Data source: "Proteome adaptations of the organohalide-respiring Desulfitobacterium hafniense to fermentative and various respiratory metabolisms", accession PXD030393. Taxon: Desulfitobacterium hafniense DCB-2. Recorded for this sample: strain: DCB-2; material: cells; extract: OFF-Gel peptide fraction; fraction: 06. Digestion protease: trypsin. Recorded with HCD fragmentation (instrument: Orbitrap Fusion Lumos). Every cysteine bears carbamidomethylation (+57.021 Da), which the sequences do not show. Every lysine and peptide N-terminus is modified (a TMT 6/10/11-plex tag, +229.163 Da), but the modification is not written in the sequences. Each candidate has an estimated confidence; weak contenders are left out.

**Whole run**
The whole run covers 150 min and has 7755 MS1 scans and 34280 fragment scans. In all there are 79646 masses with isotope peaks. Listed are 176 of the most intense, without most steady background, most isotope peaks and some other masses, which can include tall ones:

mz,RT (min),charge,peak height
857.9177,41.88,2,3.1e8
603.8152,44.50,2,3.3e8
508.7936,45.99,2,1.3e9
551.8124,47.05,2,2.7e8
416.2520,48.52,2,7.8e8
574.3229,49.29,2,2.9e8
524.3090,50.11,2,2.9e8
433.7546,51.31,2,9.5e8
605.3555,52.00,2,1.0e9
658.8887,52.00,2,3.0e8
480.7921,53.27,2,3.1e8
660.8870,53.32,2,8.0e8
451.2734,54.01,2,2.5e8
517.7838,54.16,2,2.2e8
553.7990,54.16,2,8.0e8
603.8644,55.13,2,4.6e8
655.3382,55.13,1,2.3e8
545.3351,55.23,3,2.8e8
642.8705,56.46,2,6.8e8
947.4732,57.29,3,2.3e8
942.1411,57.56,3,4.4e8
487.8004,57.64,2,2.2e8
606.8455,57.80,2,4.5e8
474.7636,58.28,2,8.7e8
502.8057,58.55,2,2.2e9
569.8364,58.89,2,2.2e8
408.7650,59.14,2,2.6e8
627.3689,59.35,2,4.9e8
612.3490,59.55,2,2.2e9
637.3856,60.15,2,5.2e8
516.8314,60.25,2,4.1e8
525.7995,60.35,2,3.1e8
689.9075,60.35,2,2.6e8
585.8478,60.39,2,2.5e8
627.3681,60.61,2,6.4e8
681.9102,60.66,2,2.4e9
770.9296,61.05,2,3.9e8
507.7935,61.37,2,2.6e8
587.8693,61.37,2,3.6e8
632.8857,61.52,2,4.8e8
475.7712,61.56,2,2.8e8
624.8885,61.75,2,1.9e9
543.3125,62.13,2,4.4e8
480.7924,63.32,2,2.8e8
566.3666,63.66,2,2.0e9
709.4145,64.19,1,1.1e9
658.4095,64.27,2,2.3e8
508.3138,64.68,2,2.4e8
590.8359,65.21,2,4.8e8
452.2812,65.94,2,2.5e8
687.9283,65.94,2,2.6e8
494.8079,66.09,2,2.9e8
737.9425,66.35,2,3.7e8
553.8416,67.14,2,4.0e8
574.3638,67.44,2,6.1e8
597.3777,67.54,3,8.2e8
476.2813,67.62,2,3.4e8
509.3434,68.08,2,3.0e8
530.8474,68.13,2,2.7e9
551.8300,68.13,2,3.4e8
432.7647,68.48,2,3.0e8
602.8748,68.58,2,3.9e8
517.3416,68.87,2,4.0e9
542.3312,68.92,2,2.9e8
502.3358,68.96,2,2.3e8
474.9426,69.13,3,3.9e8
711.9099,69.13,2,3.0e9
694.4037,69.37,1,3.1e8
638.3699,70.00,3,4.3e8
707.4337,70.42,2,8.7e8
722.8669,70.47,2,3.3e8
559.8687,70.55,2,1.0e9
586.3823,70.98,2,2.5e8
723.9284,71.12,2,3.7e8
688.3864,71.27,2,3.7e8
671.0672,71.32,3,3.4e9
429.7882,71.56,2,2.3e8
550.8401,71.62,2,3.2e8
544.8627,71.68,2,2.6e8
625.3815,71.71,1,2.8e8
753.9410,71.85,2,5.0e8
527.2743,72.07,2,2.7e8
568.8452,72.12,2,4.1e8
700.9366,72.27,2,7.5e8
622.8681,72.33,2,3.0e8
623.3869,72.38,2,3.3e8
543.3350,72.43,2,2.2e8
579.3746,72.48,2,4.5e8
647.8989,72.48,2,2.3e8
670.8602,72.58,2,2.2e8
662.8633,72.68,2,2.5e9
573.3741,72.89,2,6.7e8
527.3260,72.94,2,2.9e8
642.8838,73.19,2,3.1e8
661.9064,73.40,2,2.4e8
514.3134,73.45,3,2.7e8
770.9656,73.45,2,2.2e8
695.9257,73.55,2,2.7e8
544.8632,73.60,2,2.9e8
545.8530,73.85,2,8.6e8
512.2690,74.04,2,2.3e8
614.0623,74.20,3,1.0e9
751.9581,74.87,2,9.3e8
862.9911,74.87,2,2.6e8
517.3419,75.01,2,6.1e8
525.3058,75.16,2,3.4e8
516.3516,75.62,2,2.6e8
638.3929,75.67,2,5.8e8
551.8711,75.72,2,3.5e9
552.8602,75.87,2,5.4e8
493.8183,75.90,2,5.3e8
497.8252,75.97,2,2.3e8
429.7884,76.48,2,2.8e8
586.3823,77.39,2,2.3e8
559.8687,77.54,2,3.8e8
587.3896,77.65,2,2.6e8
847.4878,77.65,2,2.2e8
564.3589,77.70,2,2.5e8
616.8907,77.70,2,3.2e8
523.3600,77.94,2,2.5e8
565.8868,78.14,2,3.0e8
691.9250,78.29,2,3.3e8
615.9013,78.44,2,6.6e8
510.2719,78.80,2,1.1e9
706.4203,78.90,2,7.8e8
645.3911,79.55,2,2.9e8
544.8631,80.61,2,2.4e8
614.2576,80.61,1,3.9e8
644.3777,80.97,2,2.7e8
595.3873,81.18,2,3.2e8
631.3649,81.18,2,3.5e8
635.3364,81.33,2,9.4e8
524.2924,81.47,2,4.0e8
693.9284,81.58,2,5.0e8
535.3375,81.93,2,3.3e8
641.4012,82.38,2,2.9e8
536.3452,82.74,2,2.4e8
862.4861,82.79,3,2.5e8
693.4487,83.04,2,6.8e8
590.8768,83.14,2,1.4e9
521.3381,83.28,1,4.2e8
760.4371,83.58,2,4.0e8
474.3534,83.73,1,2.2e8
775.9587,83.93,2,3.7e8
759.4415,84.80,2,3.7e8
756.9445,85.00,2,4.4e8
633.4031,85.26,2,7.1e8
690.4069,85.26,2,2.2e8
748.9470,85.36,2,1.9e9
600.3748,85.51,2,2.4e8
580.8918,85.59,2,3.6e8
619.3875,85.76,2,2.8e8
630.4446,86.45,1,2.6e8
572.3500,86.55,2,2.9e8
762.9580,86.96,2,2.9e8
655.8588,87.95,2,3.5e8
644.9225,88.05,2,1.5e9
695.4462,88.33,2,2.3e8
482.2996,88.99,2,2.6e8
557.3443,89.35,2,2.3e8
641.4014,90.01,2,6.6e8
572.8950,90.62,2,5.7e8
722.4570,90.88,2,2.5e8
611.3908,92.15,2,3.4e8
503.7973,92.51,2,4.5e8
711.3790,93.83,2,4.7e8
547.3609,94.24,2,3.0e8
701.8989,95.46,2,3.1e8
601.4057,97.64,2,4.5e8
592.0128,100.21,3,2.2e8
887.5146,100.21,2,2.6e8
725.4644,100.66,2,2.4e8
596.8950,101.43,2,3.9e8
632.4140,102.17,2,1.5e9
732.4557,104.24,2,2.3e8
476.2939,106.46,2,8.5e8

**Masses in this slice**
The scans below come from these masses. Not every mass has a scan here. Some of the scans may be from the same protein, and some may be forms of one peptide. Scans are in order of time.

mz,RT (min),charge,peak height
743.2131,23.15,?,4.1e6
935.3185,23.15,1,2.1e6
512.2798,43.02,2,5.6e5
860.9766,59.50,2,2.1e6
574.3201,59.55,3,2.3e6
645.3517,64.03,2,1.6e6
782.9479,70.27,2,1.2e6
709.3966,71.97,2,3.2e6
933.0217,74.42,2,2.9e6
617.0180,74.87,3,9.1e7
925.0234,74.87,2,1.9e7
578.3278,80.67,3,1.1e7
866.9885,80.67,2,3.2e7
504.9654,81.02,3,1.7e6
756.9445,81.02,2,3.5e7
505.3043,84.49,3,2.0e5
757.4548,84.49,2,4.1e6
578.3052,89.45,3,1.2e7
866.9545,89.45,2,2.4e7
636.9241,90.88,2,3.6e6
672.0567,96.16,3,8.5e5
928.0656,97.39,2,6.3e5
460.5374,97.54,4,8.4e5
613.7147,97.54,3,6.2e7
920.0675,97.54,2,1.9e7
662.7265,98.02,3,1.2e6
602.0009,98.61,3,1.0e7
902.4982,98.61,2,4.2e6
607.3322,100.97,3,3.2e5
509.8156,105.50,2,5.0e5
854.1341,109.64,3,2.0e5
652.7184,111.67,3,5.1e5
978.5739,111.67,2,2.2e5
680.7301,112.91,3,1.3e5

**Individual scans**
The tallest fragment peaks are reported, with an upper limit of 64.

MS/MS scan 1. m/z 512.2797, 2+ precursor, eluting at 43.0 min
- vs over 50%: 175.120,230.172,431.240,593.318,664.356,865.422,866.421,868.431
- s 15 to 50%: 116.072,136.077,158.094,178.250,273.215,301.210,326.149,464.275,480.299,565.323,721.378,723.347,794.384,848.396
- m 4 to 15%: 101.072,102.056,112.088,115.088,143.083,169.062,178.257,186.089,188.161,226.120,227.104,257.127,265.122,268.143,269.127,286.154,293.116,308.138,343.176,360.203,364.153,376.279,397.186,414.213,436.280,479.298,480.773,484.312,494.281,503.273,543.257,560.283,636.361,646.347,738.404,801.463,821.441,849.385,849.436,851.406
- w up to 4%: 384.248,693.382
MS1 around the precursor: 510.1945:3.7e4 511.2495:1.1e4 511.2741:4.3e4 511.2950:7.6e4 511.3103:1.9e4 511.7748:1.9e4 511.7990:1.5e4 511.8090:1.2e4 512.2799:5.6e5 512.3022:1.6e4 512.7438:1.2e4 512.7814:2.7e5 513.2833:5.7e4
Best hit: AYEAGQR
How sure: near certain
Identified fragments:
- 101.07: immonium Q
- 102.06: immonium E
- 112.09: immonium R-NH3
- 136.08: immonium Y
- 158.09: y1-NH3
- 175.12: y1
- 186.09: GQ internal
- 230.17: cleaved tag
- 257.13: AGQ internal
- 265.12: YE-CO internal
- 273.22: a1
- 286.15: y2-NH3
- 293.12: YE internal
- 301.21: b1
- 343.18: y3-NH3
- 360.20: y3
- 364.15: YEA internal
- 414.21: y4-NH3
- 431.24: y4
- 436.28: a2
- 464.28: b2
- 503.27: parent-H2O^2
- 543.26: y5-NH3
- 560.28: y5
- 565.32: a3
- 593.32: b3
- 636.36: a4
- 646.35: b4-H2O
- 664.36: b4
- 693.38: a5
- 721.38: b5
- 723.35: y6
- 821.44: a6
- 849.44: b6

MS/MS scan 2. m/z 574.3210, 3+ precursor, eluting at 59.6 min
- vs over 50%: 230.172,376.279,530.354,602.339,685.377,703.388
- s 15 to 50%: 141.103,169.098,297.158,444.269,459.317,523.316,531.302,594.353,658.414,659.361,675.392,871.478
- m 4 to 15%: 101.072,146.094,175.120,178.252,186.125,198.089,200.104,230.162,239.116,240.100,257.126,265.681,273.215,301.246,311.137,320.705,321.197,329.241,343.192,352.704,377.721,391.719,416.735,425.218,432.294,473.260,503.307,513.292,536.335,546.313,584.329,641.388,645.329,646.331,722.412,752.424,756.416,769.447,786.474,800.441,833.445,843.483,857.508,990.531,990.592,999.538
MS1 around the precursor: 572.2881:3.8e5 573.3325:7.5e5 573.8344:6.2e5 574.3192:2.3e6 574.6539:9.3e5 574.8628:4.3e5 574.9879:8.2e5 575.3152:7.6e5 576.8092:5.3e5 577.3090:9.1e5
Best hit: VDSATPAQQAM(ox)K
How sure: near certain
Identified fragments:
- 101.07: immonium Q
- 141.10: PA-CO internal
- 169.10: PA internal
- 200.10: AQ internal
- 230.17: cleaved tag
- 257.13: QQ internal
- 297.16: PAQ internal
- 301.25: a1
- 329.24: b1
- 376.28: y1
- 425.22: PAQQ internal
- 444.27: b2
- 459.32: y2-CH4SO
- 503.31: a3
- 513.29: b3-H2O
- 523.32: y2
- 530.35: y3-CH4SO
- 531.30: b3
- 584.33: b4-H2O
- 594.35: y3
- 602.34: b4
- 658.41: y4-CH4SO
- 675.39: a5
- 685.38: b5-H2O
- 703.39: b5
- 722.41: y4
- 786.47: y5-CH4SO
- 800.44: b6
- 833.45: y5-NH3
- 843.48: a7
- 857.51: y6-CH4SO
- 871.48: b7
- 999.54: b8

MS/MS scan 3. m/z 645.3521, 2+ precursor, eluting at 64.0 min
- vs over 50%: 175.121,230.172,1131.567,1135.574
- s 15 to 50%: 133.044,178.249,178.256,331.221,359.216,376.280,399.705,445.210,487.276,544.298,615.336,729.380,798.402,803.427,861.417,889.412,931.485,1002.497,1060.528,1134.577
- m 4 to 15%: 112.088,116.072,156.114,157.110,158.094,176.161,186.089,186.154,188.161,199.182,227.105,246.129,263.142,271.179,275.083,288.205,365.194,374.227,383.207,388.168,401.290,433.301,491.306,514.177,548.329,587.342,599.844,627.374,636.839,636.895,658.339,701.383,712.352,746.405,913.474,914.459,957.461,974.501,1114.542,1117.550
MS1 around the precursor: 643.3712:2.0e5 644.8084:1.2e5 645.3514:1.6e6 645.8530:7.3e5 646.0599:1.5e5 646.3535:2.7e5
Best hit: EQGANCLLR
How sure: near certain
Identified fragments:
- 112.09: immonium R-NH3
- 133.04: immonium C(cam)
- 157.11: y1-H2O
- 158.09: y1-NH3
- 175.12: y1
- 230.17: cleaved tag
- 271.18: y2-NH3
- 288.21: y2
- 331.22: a1
- 359.22: b1
- 365.19: y6-NH3^2
- 388.17: NCL internal
- 401.29: y3
- 487.28: b2
- 544.30: b3
- 587.34: a4
- 615.34: b4
- 636.84: parent-NH3^2
- 658.34: y5-NH3
- 701.38: a5
- 712.35: b5-NH3
- 729.38: b5
- 746.41: y6
- 803.43: y7
- 861.42: a6
- 889.41: b6
- 914.46: y8-NH3
- 931.49: y8
- 974.50: a7
- 1002.50: b7

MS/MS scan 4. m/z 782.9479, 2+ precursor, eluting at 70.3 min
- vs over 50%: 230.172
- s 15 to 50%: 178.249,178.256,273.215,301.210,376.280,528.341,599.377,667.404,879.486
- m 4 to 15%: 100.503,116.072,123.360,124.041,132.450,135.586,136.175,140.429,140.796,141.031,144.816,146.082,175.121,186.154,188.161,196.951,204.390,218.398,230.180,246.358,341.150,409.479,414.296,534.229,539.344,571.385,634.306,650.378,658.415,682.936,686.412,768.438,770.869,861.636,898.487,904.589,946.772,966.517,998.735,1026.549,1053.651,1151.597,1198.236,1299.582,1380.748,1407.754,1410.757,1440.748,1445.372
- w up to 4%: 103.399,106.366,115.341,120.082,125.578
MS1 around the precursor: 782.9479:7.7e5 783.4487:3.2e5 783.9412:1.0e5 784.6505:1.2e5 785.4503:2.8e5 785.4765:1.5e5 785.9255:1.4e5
Best hit: AINASPDQYK
How sure: near certain
Identified fragments:
- 230.17: cleaved tag
- 273.22: a1
- 301.21: b1
- 341.15: PDQ internal
- 376.28: y1
- 414.30: b2
- 528.34: b3
- 539.34: y2
- 571.39: a4
- 599.38: b4
- 650.38: y3-NH3
- 658.42: a5
- 667.40: y3
- 686.41: b5
- 879.49: y5
- 898.49: b7
- 966.52: y6
- 1026.55: b8
- 1151.60: y8

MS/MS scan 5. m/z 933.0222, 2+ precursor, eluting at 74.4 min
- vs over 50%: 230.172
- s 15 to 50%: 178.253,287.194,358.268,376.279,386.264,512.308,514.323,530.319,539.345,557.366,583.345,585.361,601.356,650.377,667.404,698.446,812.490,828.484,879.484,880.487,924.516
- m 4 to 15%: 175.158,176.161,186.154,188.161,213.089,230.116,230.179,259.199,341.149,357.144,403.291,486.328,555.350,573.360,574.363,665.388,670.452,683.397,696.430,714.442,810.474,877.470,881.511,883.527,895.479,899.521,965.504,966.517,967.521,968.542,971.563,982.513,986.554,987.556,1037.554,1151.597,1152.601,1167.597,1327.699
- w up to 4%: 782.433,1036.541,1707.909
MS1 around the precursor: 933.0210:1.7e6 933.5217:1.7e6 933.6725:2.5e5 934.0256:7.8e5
Best hit: no reliable match

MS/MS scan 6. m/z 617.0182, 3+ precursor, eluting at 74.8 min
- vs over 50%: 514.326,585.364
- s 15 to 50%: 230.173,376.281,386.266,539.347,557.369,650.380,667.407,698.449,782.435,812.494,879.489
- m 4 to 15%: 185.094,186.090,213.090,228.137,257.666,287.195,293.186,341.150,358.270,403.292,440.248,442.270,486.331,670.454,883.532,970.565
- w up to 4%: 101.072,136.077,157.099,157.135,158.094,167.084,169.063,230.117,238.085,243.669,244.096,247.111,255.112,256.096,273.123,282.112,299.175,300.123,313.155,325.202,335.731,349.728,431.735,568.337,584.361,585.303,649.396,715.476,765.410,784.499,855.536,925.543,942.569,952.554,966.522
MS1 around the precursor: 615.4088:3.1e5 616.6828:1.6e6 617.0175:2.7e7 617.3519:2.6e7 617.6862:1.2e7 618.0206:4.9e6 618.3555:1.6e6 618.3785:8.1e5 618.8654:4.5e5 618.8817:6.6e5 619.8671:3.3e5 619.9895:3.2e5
Relative to scan 4, the neutral mass is about 284.15 Da heavier. The peaks in common include that scan's y1, y2, y3, y5 and y6. Moved by the same mass: scan 4's b1 to 585.36 (b4 here), b2 to 698.45 (b5 here), b3 to 812.49 (b6 here), b4 to 883.53 (b7 here), b5 to 970.57 (b8 here).
Best hit: GVQAINASPDQYK
How sure: near certain
Identified fragments:
- 101.07: immonium Q
- 136.08: immonium Y
- 157.10: SP-CO internal
- 158.09: NA-CO internal
- 167.08: SP-H2O internal
- 185.09: SP internal
- 186.09: NA internal
- 213.09: PD internal
- 228.14: VQ internal
- 230.17: cleaved tag
- 244.10: DQ internal
- 255.11: NAS-H2O internal
- 273.12: NAS internal
- 282.11: SPD-H2O internal
- 287.20: b1
- 299.18: VQA internal
- 300.12: SPD internal
- 341.15: PDQ internal
- 358.27: a2
- 376.28: y1
- 386.27: b2
- 431.74: y5-NH3^2
- 440.25: y5^2
- 486.33: a3
- 514.33: b3
- 539.35: y2
- 557.37: a4
- 568.34: b4-NH3
- 585.36: b4
- 649.40: y3-H2O
- 650.38: y3-NH3
- 667.41: y3
- 670.45: a5
- 698.45: b5
- 765.41: y4-NH3
- 782.44: y4
- 784.50: a6
- 812.49: b6
- 855.54: a7
- 879.49: y5
- 883.53: b7
- 942.57: a8
- 952.55: b8-H2O
- 966.52: y6
- 970.57: b8

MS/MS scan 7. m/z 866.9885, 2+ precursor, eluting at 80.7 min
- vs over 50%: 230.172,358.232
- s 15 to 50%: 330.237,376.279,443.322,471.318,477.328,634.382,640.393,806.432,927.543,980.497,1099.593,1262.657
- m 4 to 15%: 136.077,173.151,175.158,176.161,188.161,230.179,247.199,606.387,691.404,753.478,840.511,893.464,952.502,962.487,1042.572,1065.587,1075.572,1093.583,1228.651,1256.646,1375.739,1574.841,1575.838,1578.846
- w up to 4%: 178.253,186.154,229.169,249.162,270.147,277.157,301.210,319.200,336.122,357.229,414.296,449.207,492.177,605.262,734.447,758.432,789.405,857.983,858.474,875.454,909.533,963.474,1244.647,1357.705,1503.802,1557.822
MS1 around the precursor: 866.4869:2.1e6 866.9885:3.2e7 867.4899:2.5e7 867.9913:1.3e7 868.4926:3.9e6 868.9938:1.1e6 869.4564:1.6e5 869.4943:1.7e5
Best hit: QIYGDSSLYTK
How sure: near certain
Identified fragments:
- 136.08: immonium Y
- 230.17: cleaved tag
- 249.16: IY-CO internal
- 277.16: IY internal
- 330.24: a1
- 336.12: YGD internal
- 358.23: b1
- 376.28: y1
- 443.32: a2
- 449.21: IYGD internal
- 471.32: b2
- 477.33: y2
- 606.39: a3
- 634.38: b3
- 640.39: y3
- 691.40: b4
- 753.48: y4
- 789.41: b5-NH3
- 806.43: b5
- 840.51: y5
- 857.98: parent-H2O^2
- 858.47: parent-NH3^2
- 875.45: b6-H2O
- 893.46: b6
- 909.53: y6-H2O
- 927.54: y6
- 952.50: a7
- 962.49: b7-H2O
- 963.47: b7-NH3
- 980.50: b7
- 1042.57: y7
- 1065.59: a8
- 1075.57: b8-H2O
- 1093.58: b8
- 1099.59: y8
- 1228.65: a9
- 1244.65: y9-H2O
- 1256.65: b9
- 1262.66: y9
- 1357.71: b10
- 1375.74: y10

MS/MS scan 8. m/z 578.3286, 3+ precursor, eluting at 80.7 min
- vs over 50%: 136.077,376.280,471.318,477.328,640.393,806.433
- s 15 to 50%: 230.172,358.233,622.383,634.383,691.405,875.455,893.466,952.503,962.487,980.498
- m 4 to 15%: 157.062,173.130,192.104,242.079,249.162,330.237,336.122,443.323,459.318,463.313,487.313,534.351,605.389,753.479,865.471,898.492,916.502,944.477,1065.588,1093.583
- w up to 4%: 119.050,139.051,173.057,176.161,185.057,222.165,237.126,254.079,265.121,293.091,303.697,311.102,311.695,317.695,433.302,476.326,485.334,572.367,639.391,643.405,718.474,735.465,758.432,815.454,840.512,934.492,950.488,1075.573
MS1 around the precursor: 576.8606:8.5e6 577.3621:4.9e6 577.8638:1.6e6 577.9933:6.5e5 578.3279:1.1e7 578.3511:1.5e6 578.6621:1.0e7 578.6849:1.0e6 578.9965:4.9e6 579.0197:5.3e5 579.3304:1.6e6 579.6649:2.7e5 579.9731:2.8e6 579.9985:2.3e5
Same neutral mass as scan 7, in a different charge state and at about the same time. The peaks in common include that scan's b6, b7, b8, y1, y2, y3, y4 and y5.
Best hit: QIYGDSSLYTK
How sure: near certain
Identified fragments:
- 136.08: immonium Y
- 173.06: GD internal
- 230.17: cleaved tag
- 237.13: YT-CO internal
- 265.12: YT internal
- 311.70: y3-H2O^2
- 330.24: a1
- 336.12: YGD internal
- 358.23: b1
- 376.28: y1
- 443.32: a2
- 459.32: y2-H2O
- 471.32: b2
- 477.33: y2
- 622.38: y3-H2O
- 634.38: b3
- 640.39: y3
- 691.41: b4
- 735.47: y4-H2O
- 753.48: y4
- 806.43: b5
- 840.51: y5
- 865.47: a6
- 875.46: b6-H2O
- 893.47: b6
- 952.50: a7
- 962.49: b7-H2O
- 980.50: b7
- 1065.59: a8
- 1075.57: b8-H2O
- 1093.58: b8
Looks chimeric with: AIASADGTVIAASK, charge 3, m/z 578.35; its peaks: y2 463.31, b3 485.33, y3 534.35, b4 572.37, y4 605.39, b5 643.41, y5 718.47, b6 758.43, b7 815.45, b8 916.50

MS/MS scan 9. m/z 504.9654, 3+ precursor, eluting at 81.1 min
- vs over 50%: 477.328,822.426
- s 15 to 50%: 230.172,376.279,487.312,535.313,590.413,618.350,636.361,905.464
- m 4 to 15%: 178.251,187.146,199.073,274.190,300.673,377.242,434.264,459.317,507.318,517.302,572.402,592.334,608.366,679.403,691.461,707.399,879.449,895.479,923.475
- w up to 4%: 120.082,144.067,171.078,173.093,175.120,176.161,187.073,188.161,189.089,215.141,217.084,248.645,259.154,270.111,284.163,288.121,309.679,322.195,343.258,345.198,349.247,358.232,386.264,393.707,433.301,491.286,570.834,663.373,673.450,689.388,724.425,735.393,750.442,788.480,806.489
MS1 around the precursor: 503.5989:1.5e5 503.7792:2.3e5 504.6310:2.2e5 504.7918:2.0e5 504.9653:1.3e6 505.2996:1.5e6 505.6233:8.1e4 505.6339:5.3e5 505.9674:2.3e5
Best hit: FGTTADTLTK
How sure: near certain
Identified fragments:
- 120.08: immonium F
- 173.09: TA internal
- 187.07: AD internal
- 187.15: TL-CO internal
- 189.09: DT-CO internal
- 199.07: DT-H2O internal
- 215.14: TL internal
- 217.08: DT internal
- 230.17: cleaved tag
- 270.11: TAD-H2O internal
- 288.12: TAD internal
- 349.25: a1
- 376.28: y1
- 377.24: b1
- 434.26: b2
- 459.32: y2-H2O
- 477.33: y2
- 507.32: a3
- 517.30: b3-H2O
- 535.31: b3
- 572.40: y3-H2O
- 590.41: y3
- 608.37: a4
- 618.35: b4-H2O
- 636.36: b4
- 673.45: y4-H2O
- 679.40: a5
- 689.39: b5-H2O
- 691.46: y4
- 707.40: b5
- 788.48: y5-H2O
- 806.49: y5
- 822.43: b6
- 895.48: a7
- 905.46: b7-H2O
- 923.48: b7

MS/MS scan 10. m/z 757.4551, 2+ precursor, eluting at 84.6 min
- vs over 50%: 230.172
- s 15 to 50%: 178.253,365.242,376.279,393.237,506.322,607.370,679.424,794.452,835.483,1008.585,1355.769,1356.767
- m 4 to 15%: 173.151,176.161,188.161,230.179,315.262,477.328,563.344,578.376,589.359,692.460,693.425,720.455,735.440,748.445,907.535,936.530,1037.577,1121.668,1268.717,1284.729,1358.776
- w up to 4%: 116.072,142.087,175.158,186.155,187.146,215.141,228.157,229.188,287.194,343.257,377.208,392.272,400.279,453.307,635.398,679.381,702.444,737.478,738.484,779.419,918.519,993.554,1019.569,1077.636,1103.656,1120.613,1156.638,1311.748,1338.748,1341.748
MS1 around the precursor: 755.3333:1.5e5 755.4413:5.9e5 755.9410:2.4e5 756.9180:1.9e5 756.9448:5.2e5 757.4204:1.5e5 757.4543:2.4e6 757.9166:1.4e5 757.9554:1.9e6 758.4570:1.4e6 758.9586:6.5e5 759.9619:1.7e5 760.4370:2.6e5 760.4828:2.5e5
Best hit: YLTIDTTTK
How sure: near certain
Identified fragments:
- 187.15: LT-CO internal
- 215.14: LT internal
- 230.17: cleaved tag
- 365.24: a1
- 376.28: y1
- 393.24: b1
- 477.33: y2
- 506.32: b2
- 578.38: y3
- 589.36: b3-H2O
- 607.37: b3
- 679.42: y4
- 692.46: a4
- 702.44: b4-H2O
- 720.46: b4
- 748.45: parent-H2O^2
- 794.45: y5
- 835.48: b5
- 907.54: y6
- 918.52: b6-H2O
- 936.53: b6
- 1008.59: y7
- 1019.57: b7-H2O
- 1037.58: b7
- 1103.66: y8-H2O
- 1120.61: b8-H2O
- 1121.67: y8

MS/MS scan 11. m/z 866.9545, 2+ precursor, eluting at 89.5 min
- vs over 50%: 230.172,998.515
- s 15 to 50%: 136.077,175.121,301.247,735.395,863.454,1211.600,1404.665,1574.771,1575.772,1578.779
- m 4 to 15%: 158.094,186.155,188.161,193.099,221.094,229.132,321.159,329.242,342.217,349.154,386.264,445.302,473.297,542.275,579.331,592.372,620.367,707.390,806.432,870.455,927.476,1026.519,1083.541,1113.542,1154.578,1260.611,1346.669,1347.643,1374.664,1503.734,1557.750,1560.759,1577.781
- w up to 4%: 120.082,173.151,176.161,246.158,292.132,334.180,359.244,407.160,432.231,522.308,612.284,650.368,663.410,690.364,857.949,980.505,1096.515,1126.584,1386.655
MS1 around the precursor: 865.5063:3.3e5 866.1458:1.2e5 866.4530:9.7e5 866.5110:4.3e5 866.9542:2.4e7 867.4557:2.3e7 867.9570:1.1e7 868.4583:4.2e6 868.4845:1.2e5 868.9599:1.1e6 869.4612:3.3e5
Best hit: VGSFDAGYGAGYLAR
How sure: near certain
Identified fragments:
- 120.08: immonium F
- 136.08: immonium Y
- 158.09: y1-NH3
- 175.12: y1
- 193.10: GY-CO internal
- 221.09: GY internal
- 229.13: y2-NH3
- 230.17: cleaved tag
- 246.16: y2
- 292.13: GSF internal
- 301.25: a1
- 329.24: b1
- 334.18: GYL internal
- 342.22: y3-NH3
- 349.15: AGYG internal
- 359.24: y3
- 386.26: b2
- 407.16: GSFD internal
- 445.30: a3
- 473.30: b3
- 522.31: y4
- 579.33: y5
- 592.37: a4
- 620.37: b4
- 650.37: y6
- 690.36: y7-NH3
- 707.39: y7
- 735.40: b5
- 806.43: b6
- 857.95: parent-H2O^2
- 863.45: b7
- 870.46: y8
- 927.48: y9
- 998.52: y10
- 1026.52: b8
- 1083.54: b9
- 1096.52: y11-NH3
- 1113.54: y11
- 1126.58: a10
- 1154.58: b10
- 1211.60: b11
- 1260.61: y12
- 1346.67: a12
- 1347.64: y13
- 1374.66: b12
- 1386.66: y14-H2O
- 1404.67: y14

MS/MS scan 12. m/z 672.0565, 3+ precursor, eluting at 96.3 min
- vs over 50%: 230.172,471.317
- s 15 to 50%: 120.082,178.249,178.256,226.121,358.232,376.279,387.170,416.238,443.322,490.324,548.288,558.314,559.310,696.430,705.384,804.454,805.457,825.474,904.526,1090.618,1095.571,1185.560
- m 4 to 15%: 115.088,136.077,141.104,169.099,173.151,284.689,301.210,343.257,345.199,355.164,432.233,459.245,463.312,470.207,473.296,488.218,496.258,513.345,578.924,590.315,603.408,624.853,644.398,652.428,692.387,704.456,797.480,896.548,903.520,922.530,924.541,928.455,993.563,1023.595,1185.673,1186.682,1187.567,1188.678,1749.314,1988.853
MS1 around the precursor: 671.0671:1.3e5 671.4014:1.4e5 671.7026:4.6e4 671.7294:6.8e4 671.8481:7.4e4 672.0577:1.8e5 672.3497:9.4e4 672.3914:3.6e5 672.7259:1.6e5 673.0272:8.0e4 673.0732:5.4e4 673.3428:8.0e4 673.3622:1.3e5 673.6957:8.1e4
Best hit: AGIPQEVPAW(diox)TLNK
How sure: very likely
Identified fragments:
- 230.17: cleaved tag
- 301.21: b1
- 355.16: PQE internal
- 358.23: b2
- 376.28: y1
- 387.17: PAW(diox) internal
- 443.32: a3
- 471.32: b3
- 473.30: y2-NH3
- 488.22: PAW(diox)T internal
- 490.32: y2
- 603.41: y3
- 696.43: b5
- 704.46: y4
- 797.48: a6
- 825.47: b6
- 896.55: a7
- 922.53: y5
- 924.54: b7
- 993.56: y6
- 1090.62: y7

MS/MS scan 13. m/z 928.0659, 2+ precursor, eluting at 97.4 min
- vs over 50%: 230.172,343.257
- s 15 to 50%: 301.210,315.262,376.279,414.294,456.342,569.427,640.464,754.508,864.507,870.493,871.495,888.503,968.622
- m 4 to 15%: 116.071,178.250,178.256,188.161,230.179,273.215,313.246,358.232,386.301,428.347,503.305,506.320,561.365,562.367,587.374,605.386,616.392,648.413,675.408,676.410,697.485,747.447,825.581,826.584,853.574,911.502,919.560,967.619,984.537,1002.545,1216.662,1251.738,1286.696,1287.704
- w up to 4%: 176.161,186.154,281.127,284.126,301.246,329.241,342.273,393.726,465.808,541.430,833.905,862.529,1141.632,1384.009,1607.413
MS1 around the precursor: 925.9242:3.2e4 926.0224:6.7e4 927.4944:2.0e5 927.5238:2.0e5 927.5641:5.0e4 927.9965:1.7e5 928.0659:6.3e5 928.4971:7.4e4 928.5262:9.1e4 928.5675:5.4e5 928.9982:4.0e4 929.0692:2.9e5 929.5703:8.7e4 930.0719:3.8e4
Best hit: unknown

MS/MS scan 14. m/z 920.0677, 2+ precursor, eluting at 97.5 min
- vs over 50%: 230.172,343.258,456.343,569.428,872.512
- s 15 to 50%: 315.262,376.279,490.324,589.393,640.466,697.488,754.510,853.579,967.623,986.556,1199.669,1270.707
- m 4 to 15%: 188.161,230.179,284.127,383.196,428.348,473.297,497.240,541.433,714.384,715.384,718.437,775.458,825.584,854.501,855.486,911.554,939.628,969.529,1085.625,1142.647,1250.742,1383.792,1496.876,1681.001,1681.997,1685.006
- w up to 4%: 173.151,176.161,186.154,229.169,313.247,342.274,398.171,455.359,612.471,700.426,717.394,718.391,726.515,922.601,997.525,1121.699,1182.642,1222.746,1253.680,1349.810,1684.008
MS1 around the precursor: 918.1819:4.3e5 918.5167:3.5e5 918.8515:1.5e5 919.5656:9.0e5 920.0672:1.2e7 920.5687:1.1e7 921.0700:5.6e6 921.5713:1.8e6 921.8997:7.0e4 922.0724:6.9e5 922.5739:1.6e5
Best hit: LLLAGGVNPGEVNK
How sure: near certain
Identified fragments:
- 230.17: cleaved tag
- 284.13: PGE internal
- 315.26: a1
- 343.26: b1
- 376.28: y1
- 383.20: PGEV internal
- 398.17: NPGE internal
- 428.35: a2
- 456.34: b2
- 473.30: y2-NH3
- 490.32: y2
- 497.24: PGEVN internal
- 541.43: a3
- 569.43: b3
- 589.39: y3
- 612.47: a4
- 640.47: b4
- 697.49: b5
- 700.43: y4-H2O
- 718.44: y4
- 726.52: a6
- 754.51: b6
- 775.46: y5
- 825.58: a7
- 853.58: b7
- 854.50: y6-H2O
- 855.49: y6-NH3
- 872.51: y6
- 911.55: parent-NH3^2
- 939.63: a8
- 967.62: b8
- 969.53: y7-NH3
- 986.56: y7
- 1085.63: y8
- 1121.70: b10
- 1142.65: y9
- 1182.64: y10-NH3
- 1199.67: y10
- 1222.75: a11
- 1250.74: b11
- 1253.68: y11-NH3
- 1270.71: y11
- 1349.81: b12
- 1383.79: y12
- 1496.88: y13

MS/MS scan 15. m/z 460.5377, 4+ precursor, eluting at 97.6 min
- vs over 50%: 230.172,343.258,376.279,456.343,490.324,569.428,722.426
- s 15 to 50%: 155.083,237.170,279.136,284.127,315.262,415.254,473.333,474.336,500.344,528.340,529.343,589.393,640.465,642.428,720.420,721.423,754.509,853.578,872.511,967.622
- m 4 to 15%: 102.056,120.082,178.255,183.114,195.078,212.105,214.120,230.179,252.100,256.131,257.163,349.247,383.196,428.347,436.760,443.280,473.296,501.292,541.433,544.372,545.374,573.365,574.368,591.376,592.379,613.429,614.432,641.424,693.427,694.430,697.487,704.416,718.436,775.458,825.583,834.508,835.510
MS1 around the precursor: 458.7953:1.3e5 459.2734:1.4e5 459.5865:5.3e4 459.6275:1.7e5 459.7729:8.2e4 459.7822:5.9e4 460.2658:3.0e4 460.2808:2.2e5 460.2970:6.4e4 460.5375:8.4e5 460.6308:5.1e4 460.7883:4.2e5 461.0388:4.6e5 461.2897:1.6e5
The same neutral mass as scan 14, in a different charge state and at about the same time. Recurring here: that scan's b7, b8, y1, y2, y3, y4, y5 and y6.
Best hit: LLLAGGVNPGEVNK
How sure: near certain
Identified fragments:
- 102.06: immonium E
- 155.08: PG internal
- 212.11: NP internal
- 214.12: VN internal
- 230.17: cleaved tag
- 284.13: PGE internal
- 315.26: a1
- 343.26: b1
- 376.28: y1
- 383.20: PGEV internal
- 428.35: a2
- 436.76: y6^2
- 456.34: b2
- 473.30: y2-NH3
- 490.32: y2
- 541.43: a3
- 569.43: b3
- 589.39: y3
- 640.47: b4
- 697.49: b5
- 718.44: y4
- 754.51: b6
- 775.46: y5
- 825.58: a7
- 853.58: b7
- 872.51: y6
- 967.62: b8

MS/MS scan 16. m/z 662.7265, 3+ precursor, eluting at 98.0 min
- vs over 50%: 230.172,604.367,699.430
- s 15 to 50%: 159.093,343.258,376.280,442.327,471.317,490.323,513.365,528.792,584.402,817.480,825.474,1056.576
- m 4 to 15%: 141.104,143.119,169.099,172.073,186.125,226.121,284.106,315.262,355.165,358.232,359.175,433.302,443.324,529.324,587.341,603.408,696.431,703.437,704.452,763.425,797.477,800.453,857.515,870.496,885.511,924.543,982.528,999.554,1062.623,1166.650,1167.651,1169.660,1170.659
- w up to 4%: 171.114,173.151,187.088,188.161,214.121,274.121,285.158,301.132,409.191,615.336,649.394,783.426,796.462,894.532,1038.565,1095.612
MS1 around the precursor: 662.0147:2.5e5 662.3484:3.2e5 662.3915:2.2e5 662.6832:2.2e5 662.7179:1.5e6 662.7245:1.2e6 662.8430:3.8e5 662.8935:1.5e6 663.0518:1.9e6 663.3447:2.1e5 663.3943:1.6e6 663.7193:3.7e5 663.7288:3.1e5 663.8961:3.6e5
Compared with scan 12, the neutral mass is about 27.99 Da lighter. Shared peaks include that scan's b3, b5, b6, b7, y1, y2, y3 and y4. Moved by the same mass: that scan's y5 to 894.53, y7 to 1062.62.
Best hit: AGIPQEVPAW(kyn)TLNK
How sure: very likely
Identified fragments:
- 159.09: immonium W
- 230.17: cleaved tag
- 355.17: PQE internal
- 358.23: b2
- 359.18: PAW(kyn) internal
- 376.28: y1
- 443.32: a3
- 471.32: b3
- 490.32: y2
- 603.41: y3
- 696.43: b5
- 704.45: y4
- 797.48: a6
- 825.47: b6
- 894.53: y5
- 924.54: b7
- 1062.62: y7

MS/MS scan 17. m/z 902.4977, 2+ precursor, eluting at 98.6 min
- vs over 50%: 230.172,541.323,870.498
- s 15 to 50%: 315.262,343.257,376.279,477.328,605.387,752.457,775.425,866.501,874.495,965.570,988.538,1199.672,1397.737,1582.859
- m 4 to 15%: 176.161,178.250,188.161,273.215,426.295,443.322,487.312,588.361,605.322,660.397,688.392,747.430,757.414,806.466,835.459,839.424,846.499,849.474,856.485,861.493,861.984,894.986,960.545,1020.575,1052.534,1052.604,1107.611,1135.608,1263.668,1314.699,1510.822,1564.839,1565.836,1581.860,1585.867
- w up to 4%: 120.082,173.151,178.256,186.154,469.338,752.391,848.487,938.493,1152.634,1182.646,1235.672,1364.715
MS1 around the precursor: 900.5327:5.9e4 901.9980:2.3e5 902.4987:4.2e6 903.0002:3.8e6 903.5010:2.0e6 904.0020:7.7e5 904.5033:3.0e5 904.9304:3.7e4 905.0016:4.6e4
Best hit: LM(ox)DFSVNFQTK
How sure: near certain
Identified fragments:
- 120.08: immonium F
- 230.17: cleaved tag
- 315.26: a1
- 343.26: b1
- 376.28: y1
- 426.30: b2-CH4SO
- 477.33: y2
- 541.32: b3-CH4SO
- 588.36: y3-NH3
- 605.32: b3
- 605.39: y3
- 688.39: b4-CH4SO
- 752.39: b4
- 752.46: y4
- 775.43: b5-CH4SO
- 839.42: b5
- 848.49: y5-H2O
- 849.47: y5-NH3
- 866.50: y5
- 870.50: parent-CH4SO^2
- 874.50: b6-CH4SO
- 938.49: b6
- 965.57: y6
- 988.54: b7-CH4SO
- 1052.53: b7
- 1052.60: y7
- 1135.61: b8-CH4SO
- 1182.65: y8-NH3
- 1199.67: y8
- 1263.67: b9-CH4SO
- 1314.70: y9
- 1364.72: b10-CH4SO
- 1397.74: y10-CH4SO

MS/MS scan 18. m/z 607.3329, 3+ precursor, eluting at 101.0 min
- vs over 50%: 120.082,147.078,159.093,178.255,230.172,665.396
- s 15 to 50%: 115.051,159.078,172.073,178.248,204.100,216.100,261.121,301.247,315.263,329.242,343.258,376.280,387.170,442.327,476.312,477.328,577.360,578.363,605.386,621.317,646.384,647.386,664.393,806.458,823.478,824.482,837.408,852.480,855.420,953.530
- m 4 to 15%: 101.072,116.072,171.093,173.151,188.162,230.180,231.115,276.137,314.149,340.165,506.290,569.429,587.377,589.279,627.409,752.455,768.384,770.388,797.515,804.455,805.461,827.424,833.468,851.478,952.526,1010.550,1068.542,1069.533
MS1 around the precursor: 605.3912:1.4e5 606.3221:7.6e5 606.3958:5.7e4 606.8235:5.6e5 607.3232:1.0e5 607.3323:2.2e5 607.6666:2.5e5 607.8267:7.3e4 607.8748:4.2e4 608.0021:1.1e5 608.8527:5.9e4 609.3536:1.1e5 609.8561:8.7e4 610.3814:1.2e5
Compared with scan 17, the neutral mass is about 16.00 Da heavier. The peaks in common include that scan's b1, y1, y2, y3 and y4. Shifted by that mass: scan 17's b3 to 621.32, b4 to 768.38, b5 to 855.42, b7 to 1068.54.
Best hit: LM(diox)DFSVNFQTK
How sure: very likely
Identified fragments:
- 101.07: immonium Q
- 120.08: immonium F
- 230.17: cleaved tag
- 315.26: a1
- 343.26: b1
- 376.28: y1
- 477.33: y2
- 506.29: b2
- 587.38: y3-H2O
- 605.39: y3
- 621.32: b3
- 752.46: y4
- 768.38: b4
- 827.42: a5
- 837.41: b5-H2O
- 855.42: b5
- 1068.54: b7

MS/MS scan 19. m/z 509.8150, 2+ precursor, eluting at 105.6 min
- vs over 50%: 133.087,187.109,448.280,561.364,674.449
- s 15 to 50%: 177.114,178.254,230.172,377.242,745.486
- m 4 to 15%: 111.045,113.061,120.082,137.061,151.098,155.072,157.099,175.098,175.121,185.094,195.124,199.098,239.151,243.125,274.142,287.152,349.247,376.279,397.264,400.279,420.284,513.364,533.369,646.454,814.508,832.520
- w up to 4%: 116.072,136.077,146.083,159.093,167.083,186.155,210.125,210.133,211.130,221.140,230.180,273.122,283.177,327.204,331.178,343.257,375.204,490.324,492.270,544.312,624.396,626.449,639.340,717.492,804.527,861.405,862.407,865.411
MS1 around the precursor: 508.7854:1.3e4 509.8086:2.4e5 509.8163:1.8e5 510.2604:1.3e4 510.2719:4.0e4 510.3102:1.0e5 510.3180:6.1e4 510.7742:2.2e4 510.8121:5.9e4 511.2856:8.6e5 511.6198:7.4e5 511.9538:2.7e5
Best hit: FAIIASPA
How sure: near certain
Identified fragments:
- 120.08: immonium F
- 157.10: SP-CO internal
- 167.08: SP-H2O internal
- 185.09: SP internal
- 187.11: y2
- 230.17: cleaved tag
- 274.14: y3
- 349.25: a1
- 377.24: b1
- 420.28: a2
- 448.28: b2
- 533.37: a3
- 561.36: b3
- 646.45: a4
- 674.45: b4
- 717.49: a5
- 745.49: b5
- 804.53: a6
- 814.51: b6-H2O
- 832.52: b6

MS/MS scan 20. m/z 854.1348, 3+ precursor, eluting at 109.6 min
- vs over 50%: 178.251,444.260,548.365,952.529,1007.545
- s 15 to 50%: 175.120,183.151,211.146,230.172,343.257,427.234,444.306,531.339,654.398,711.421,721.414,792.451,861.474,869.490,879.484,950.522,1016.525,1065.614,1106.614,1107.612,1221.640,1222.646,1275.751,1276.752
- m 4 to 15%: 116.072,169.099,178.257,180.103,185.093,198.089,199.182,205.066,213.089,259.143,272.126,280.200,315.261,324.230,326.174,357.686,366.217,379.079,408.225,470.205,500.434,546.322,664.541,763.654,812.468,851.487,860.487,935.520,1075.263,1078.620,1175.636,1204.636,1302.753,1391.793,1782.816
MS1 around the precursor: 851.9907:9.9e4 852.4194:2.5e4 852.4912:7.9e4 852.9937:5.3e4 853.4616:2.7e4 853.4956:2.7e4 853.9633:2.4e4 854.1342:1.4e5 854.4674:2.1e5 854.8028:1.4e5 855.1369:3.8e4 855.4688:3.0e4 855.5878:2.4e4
Best hit: ITSW(kyn)ASAGVDPLIM(ox)GTGPIPATR
How sure: very likely
Identified fragments:
- 169.10: PA internal
- 175.12: y1
- 183.15: PL-CO internal
- 185.09: DP-CO internal
- 205.07: M(ox)G internal
- 211.15: PL internal
- 213.09: DP internal
- 230.17: cleaved tag
- 259.14: y2-NH3
- 272.13: GVD internal
- 315.26: a1
- 324.23: PLI internal
- 326.17: DPL internal
- 343.26: b1
- 427.23: y4-NH3
- 444.26: y4
- 444.31: b2
- 531.34: b3
- 654.40: y6
- 711.42: y7
- 721.41: b4
- 792.45: b5
- 812.47: y8
- 851.49: y9-H2O
- 861.47: b6-H2O
- 869.49: y9
- 879.48: b6
- 950.52: b7
- 952.53: y10-CH4SO
- 1007.55: b8
- 1016.53: y10
- 1065.61: y11-CH4SO
- 1078.62: a9
- 1106.61: b9
- 1107.61: b9 M+1
- 1221.64: b10
- 1222.65: b10 M+1
- 1275.75: y13-CH4SO
- 1276.75: y13-CH4SO M+1

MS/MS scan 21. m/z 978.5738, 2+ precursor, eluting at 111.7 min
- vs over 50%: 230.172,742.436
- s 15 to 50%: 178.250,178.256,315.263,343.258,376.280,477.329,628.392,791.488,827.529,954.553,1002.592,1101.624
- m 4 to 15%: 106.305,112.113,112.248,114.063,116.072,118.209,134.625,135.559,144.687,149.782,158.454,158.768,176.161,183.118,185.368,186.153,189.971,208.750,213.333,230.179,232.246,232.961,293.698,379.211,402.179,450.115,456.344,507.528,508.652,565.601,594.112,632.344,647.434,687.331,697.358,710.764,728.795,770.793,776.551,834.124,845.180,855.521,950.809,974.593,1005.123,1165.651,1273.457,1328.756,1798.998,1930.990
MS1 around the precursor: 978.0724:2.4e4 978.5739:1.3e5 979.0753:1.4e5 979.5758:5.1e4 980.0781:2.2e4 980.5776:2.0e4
Best hit: ILGDNIFYGSGLTK
How sure: near certain
Identified fragments:
- 230.17: cleaved tag
- 315.26: a1
- 343.26: b1
- 376.28: y1
- 456.34: b2
- 477.33: y2
- 628.39: b4
- 647.43: y4
- 742.44: b5
- 791.49: y6
- 827.53: a6
- 855.52: b6
- 954.55: y7
- 974.59: a7
- 1002.59: b7
- 1101.62: y8
- 1165.65: b8
- 1328.76: y10

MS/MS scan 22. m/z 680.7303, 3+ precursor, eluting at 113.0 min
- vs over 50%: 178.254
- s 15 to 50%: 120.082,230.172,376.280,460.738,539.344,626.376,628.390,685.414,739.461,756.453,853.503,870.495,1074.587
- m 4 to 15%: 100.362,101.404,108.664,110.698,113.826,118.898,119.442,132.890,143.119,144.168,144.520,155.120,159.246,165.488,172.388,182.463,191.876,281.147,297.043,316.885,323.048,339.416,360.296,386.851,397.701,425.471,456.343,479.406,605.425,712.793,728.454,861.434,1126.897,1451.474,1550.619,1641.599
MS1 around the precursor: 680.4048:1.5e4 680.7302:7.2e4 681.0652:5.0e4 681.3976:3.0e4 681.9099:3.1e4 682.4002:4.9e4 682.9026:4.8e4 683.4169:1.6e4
Best hit: LLGDGANFGINLSYK
How sure: near certain
Identified fragments:
- 120.08: immonium F
- 230.17: cleaved tag
- 376.28: y1
- 456.34: b2
- 539.34: y2
- 626.38: y3
- 628.39: b4
- 685.41: b5
- 728.45: a6
- 739.46: y4
- 756.45: b6
- 853.50: y5
- 870.50: b7
- 1074.59: b9

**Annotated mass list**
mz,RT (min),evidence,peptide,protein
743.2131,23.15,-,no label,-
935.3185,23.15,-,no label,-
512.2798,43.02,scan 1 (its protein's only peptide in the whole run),AYEAGQR,Pyridoxal phosphate homeostasis protein (B8FT41) (rests on one peptide)
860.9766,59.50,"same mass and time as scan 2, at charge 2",VDSATPAQQAM(ox)K,Peptidase U32 (B8G0M8)
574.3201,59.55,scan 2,VDSATPAQQAM(ox)K,Peptidase U32 (B8G0M8)
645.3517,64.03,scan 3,EQGANCLLR,Peptidase U32 (B8G0M8)
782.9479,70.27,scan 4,AINASPDQYK,NMT1/THI5 like domain protein (B8FW73)
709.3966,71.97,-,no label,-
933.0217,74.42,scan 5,no label,-
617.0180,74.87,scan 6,GVQAINASPDQYK,NMT1/THI5 like domain protein (B8FW73)
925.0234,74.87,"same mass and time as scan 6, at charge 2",GVQAINASPDQYK,NMT1/THI5 like domain protein (B8FW73)
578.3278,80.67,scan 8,QIYGDSSLYTK,Peptidoglycan-binding LysM (B8FSU3)
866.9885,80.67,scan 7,QIYGDSSLYTK,Peptidoglycan-binding LysM (B8FSU3)
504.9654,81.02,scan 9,FGTTADTLTK,Acetyl-CoA acetyltransferase (B8FXG1)
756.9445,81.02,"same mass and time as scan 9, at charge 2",FGTTADTLTK,Acetyl-CoA acetyltransferase (B8FXG1)
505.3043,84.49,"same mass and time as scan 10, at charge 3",YLTIDTTTK,Peptidase M22 glycoprotease (B8G2C9)
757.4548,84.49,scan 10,YLTIDTTTK,Peptidase M22 glycoprotease (B8G2C9)
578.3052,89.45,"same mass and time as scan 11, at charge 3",VGSFDAGYGAGYLAR,menB
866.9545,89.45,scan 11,VGSFDAGYGAGYLAR,menB
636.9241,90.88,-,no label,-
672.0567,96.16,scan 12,AGIPQEVPAW(diox)TLNK,Acetyl-CoA acetyltransferase (B8FXG1)
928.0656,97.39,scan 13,no label,-
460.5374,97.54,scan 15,LLLAGGVNPGEVNK,NMT1/THI5 like domain protein (B8FW73)
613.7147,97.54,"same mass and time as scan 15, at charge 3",LLLAGGVNPGEVNK,NMT1/THI5 like domain protein (B8FW73)
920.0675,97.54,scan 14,LLLAGGVNPGEVNK,NMT1/THI5 like domain protein (B8FW73)
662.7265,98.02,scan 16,AGIPQEVPAW(kyn)TLNK,Acetyl-CoA acetyltransferase (B8FXG1)
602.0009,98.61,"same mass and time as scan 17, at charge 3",LM(ox)DFSVNFQTK,Peptidoglycan-binding LysM (B8FSU3)
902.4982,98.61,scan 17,LM(ox)DFSVNFQTK,Peptidoglycan-binding LysM (B8FSU3)
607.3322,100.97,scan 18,LM(diox)DFSVNFQTK,Peptidoglycan-binding LysM (B8FSU3)
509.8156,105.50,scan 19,FAIIASPA,NMT1/THI5 like domain protein (B8FW73)
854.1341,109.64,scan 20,ITSW(kyn)ASAGVDPLIM(ox)GTGPIPATR,Acetyl-CoA acetyltransferase (B8FXG1)
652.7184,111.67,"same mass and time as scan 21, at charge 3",ILGDNIFYGSGLTK,Glucose-1-phosphate thymidylyltransferase (B8FWH6)
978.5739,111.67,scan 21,ILGDNIFYGSGLTK,Glucose-1-phosphate thymidylyltransferase (B8FWH6)
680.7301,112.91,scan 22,LLGDGANFGINLSYK,Glucose-1-phosphate thymidylyltransferase (B8FWH6)

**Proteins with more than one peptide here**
- Scans 2 and 3: 2 peptides of Peptidase U32 (Dhaf_0229, B8G0M8). These scans cover residues 455-466 and 624-632 of its 872 residues.
- Scans 4, 6, 14, 15 and 19: 4 peptides of NMT1/THI5 like domain protein (Dhaf_2659, B8FW73). These scans cover residues 125-132, 161-174 and 251-263 of its 324 residues.
- Scans 7, 8, 17 and 18: 2 peptides of Peptidoglycan-binding LysM (Dhaf_2273, B8FSU3). These scans cover residues 169-179 and 511-521 of its 546 residues.
- Scans 9, 12, 16 and 20: 3 peptides of Acetyl-CoA acetyltransferase (Dhaf_2857, B8FXG1). These scans cover residues 73-86, 222-231 and 276-298 of its 392 residues.
- Scans 21 and 22: 2 peptides of Glucose-1-phosphate thymidylyltransferase (Dhaf_4472, B8FWH6). These scans cover residues 64-78 and 105-118 of its 292 residues.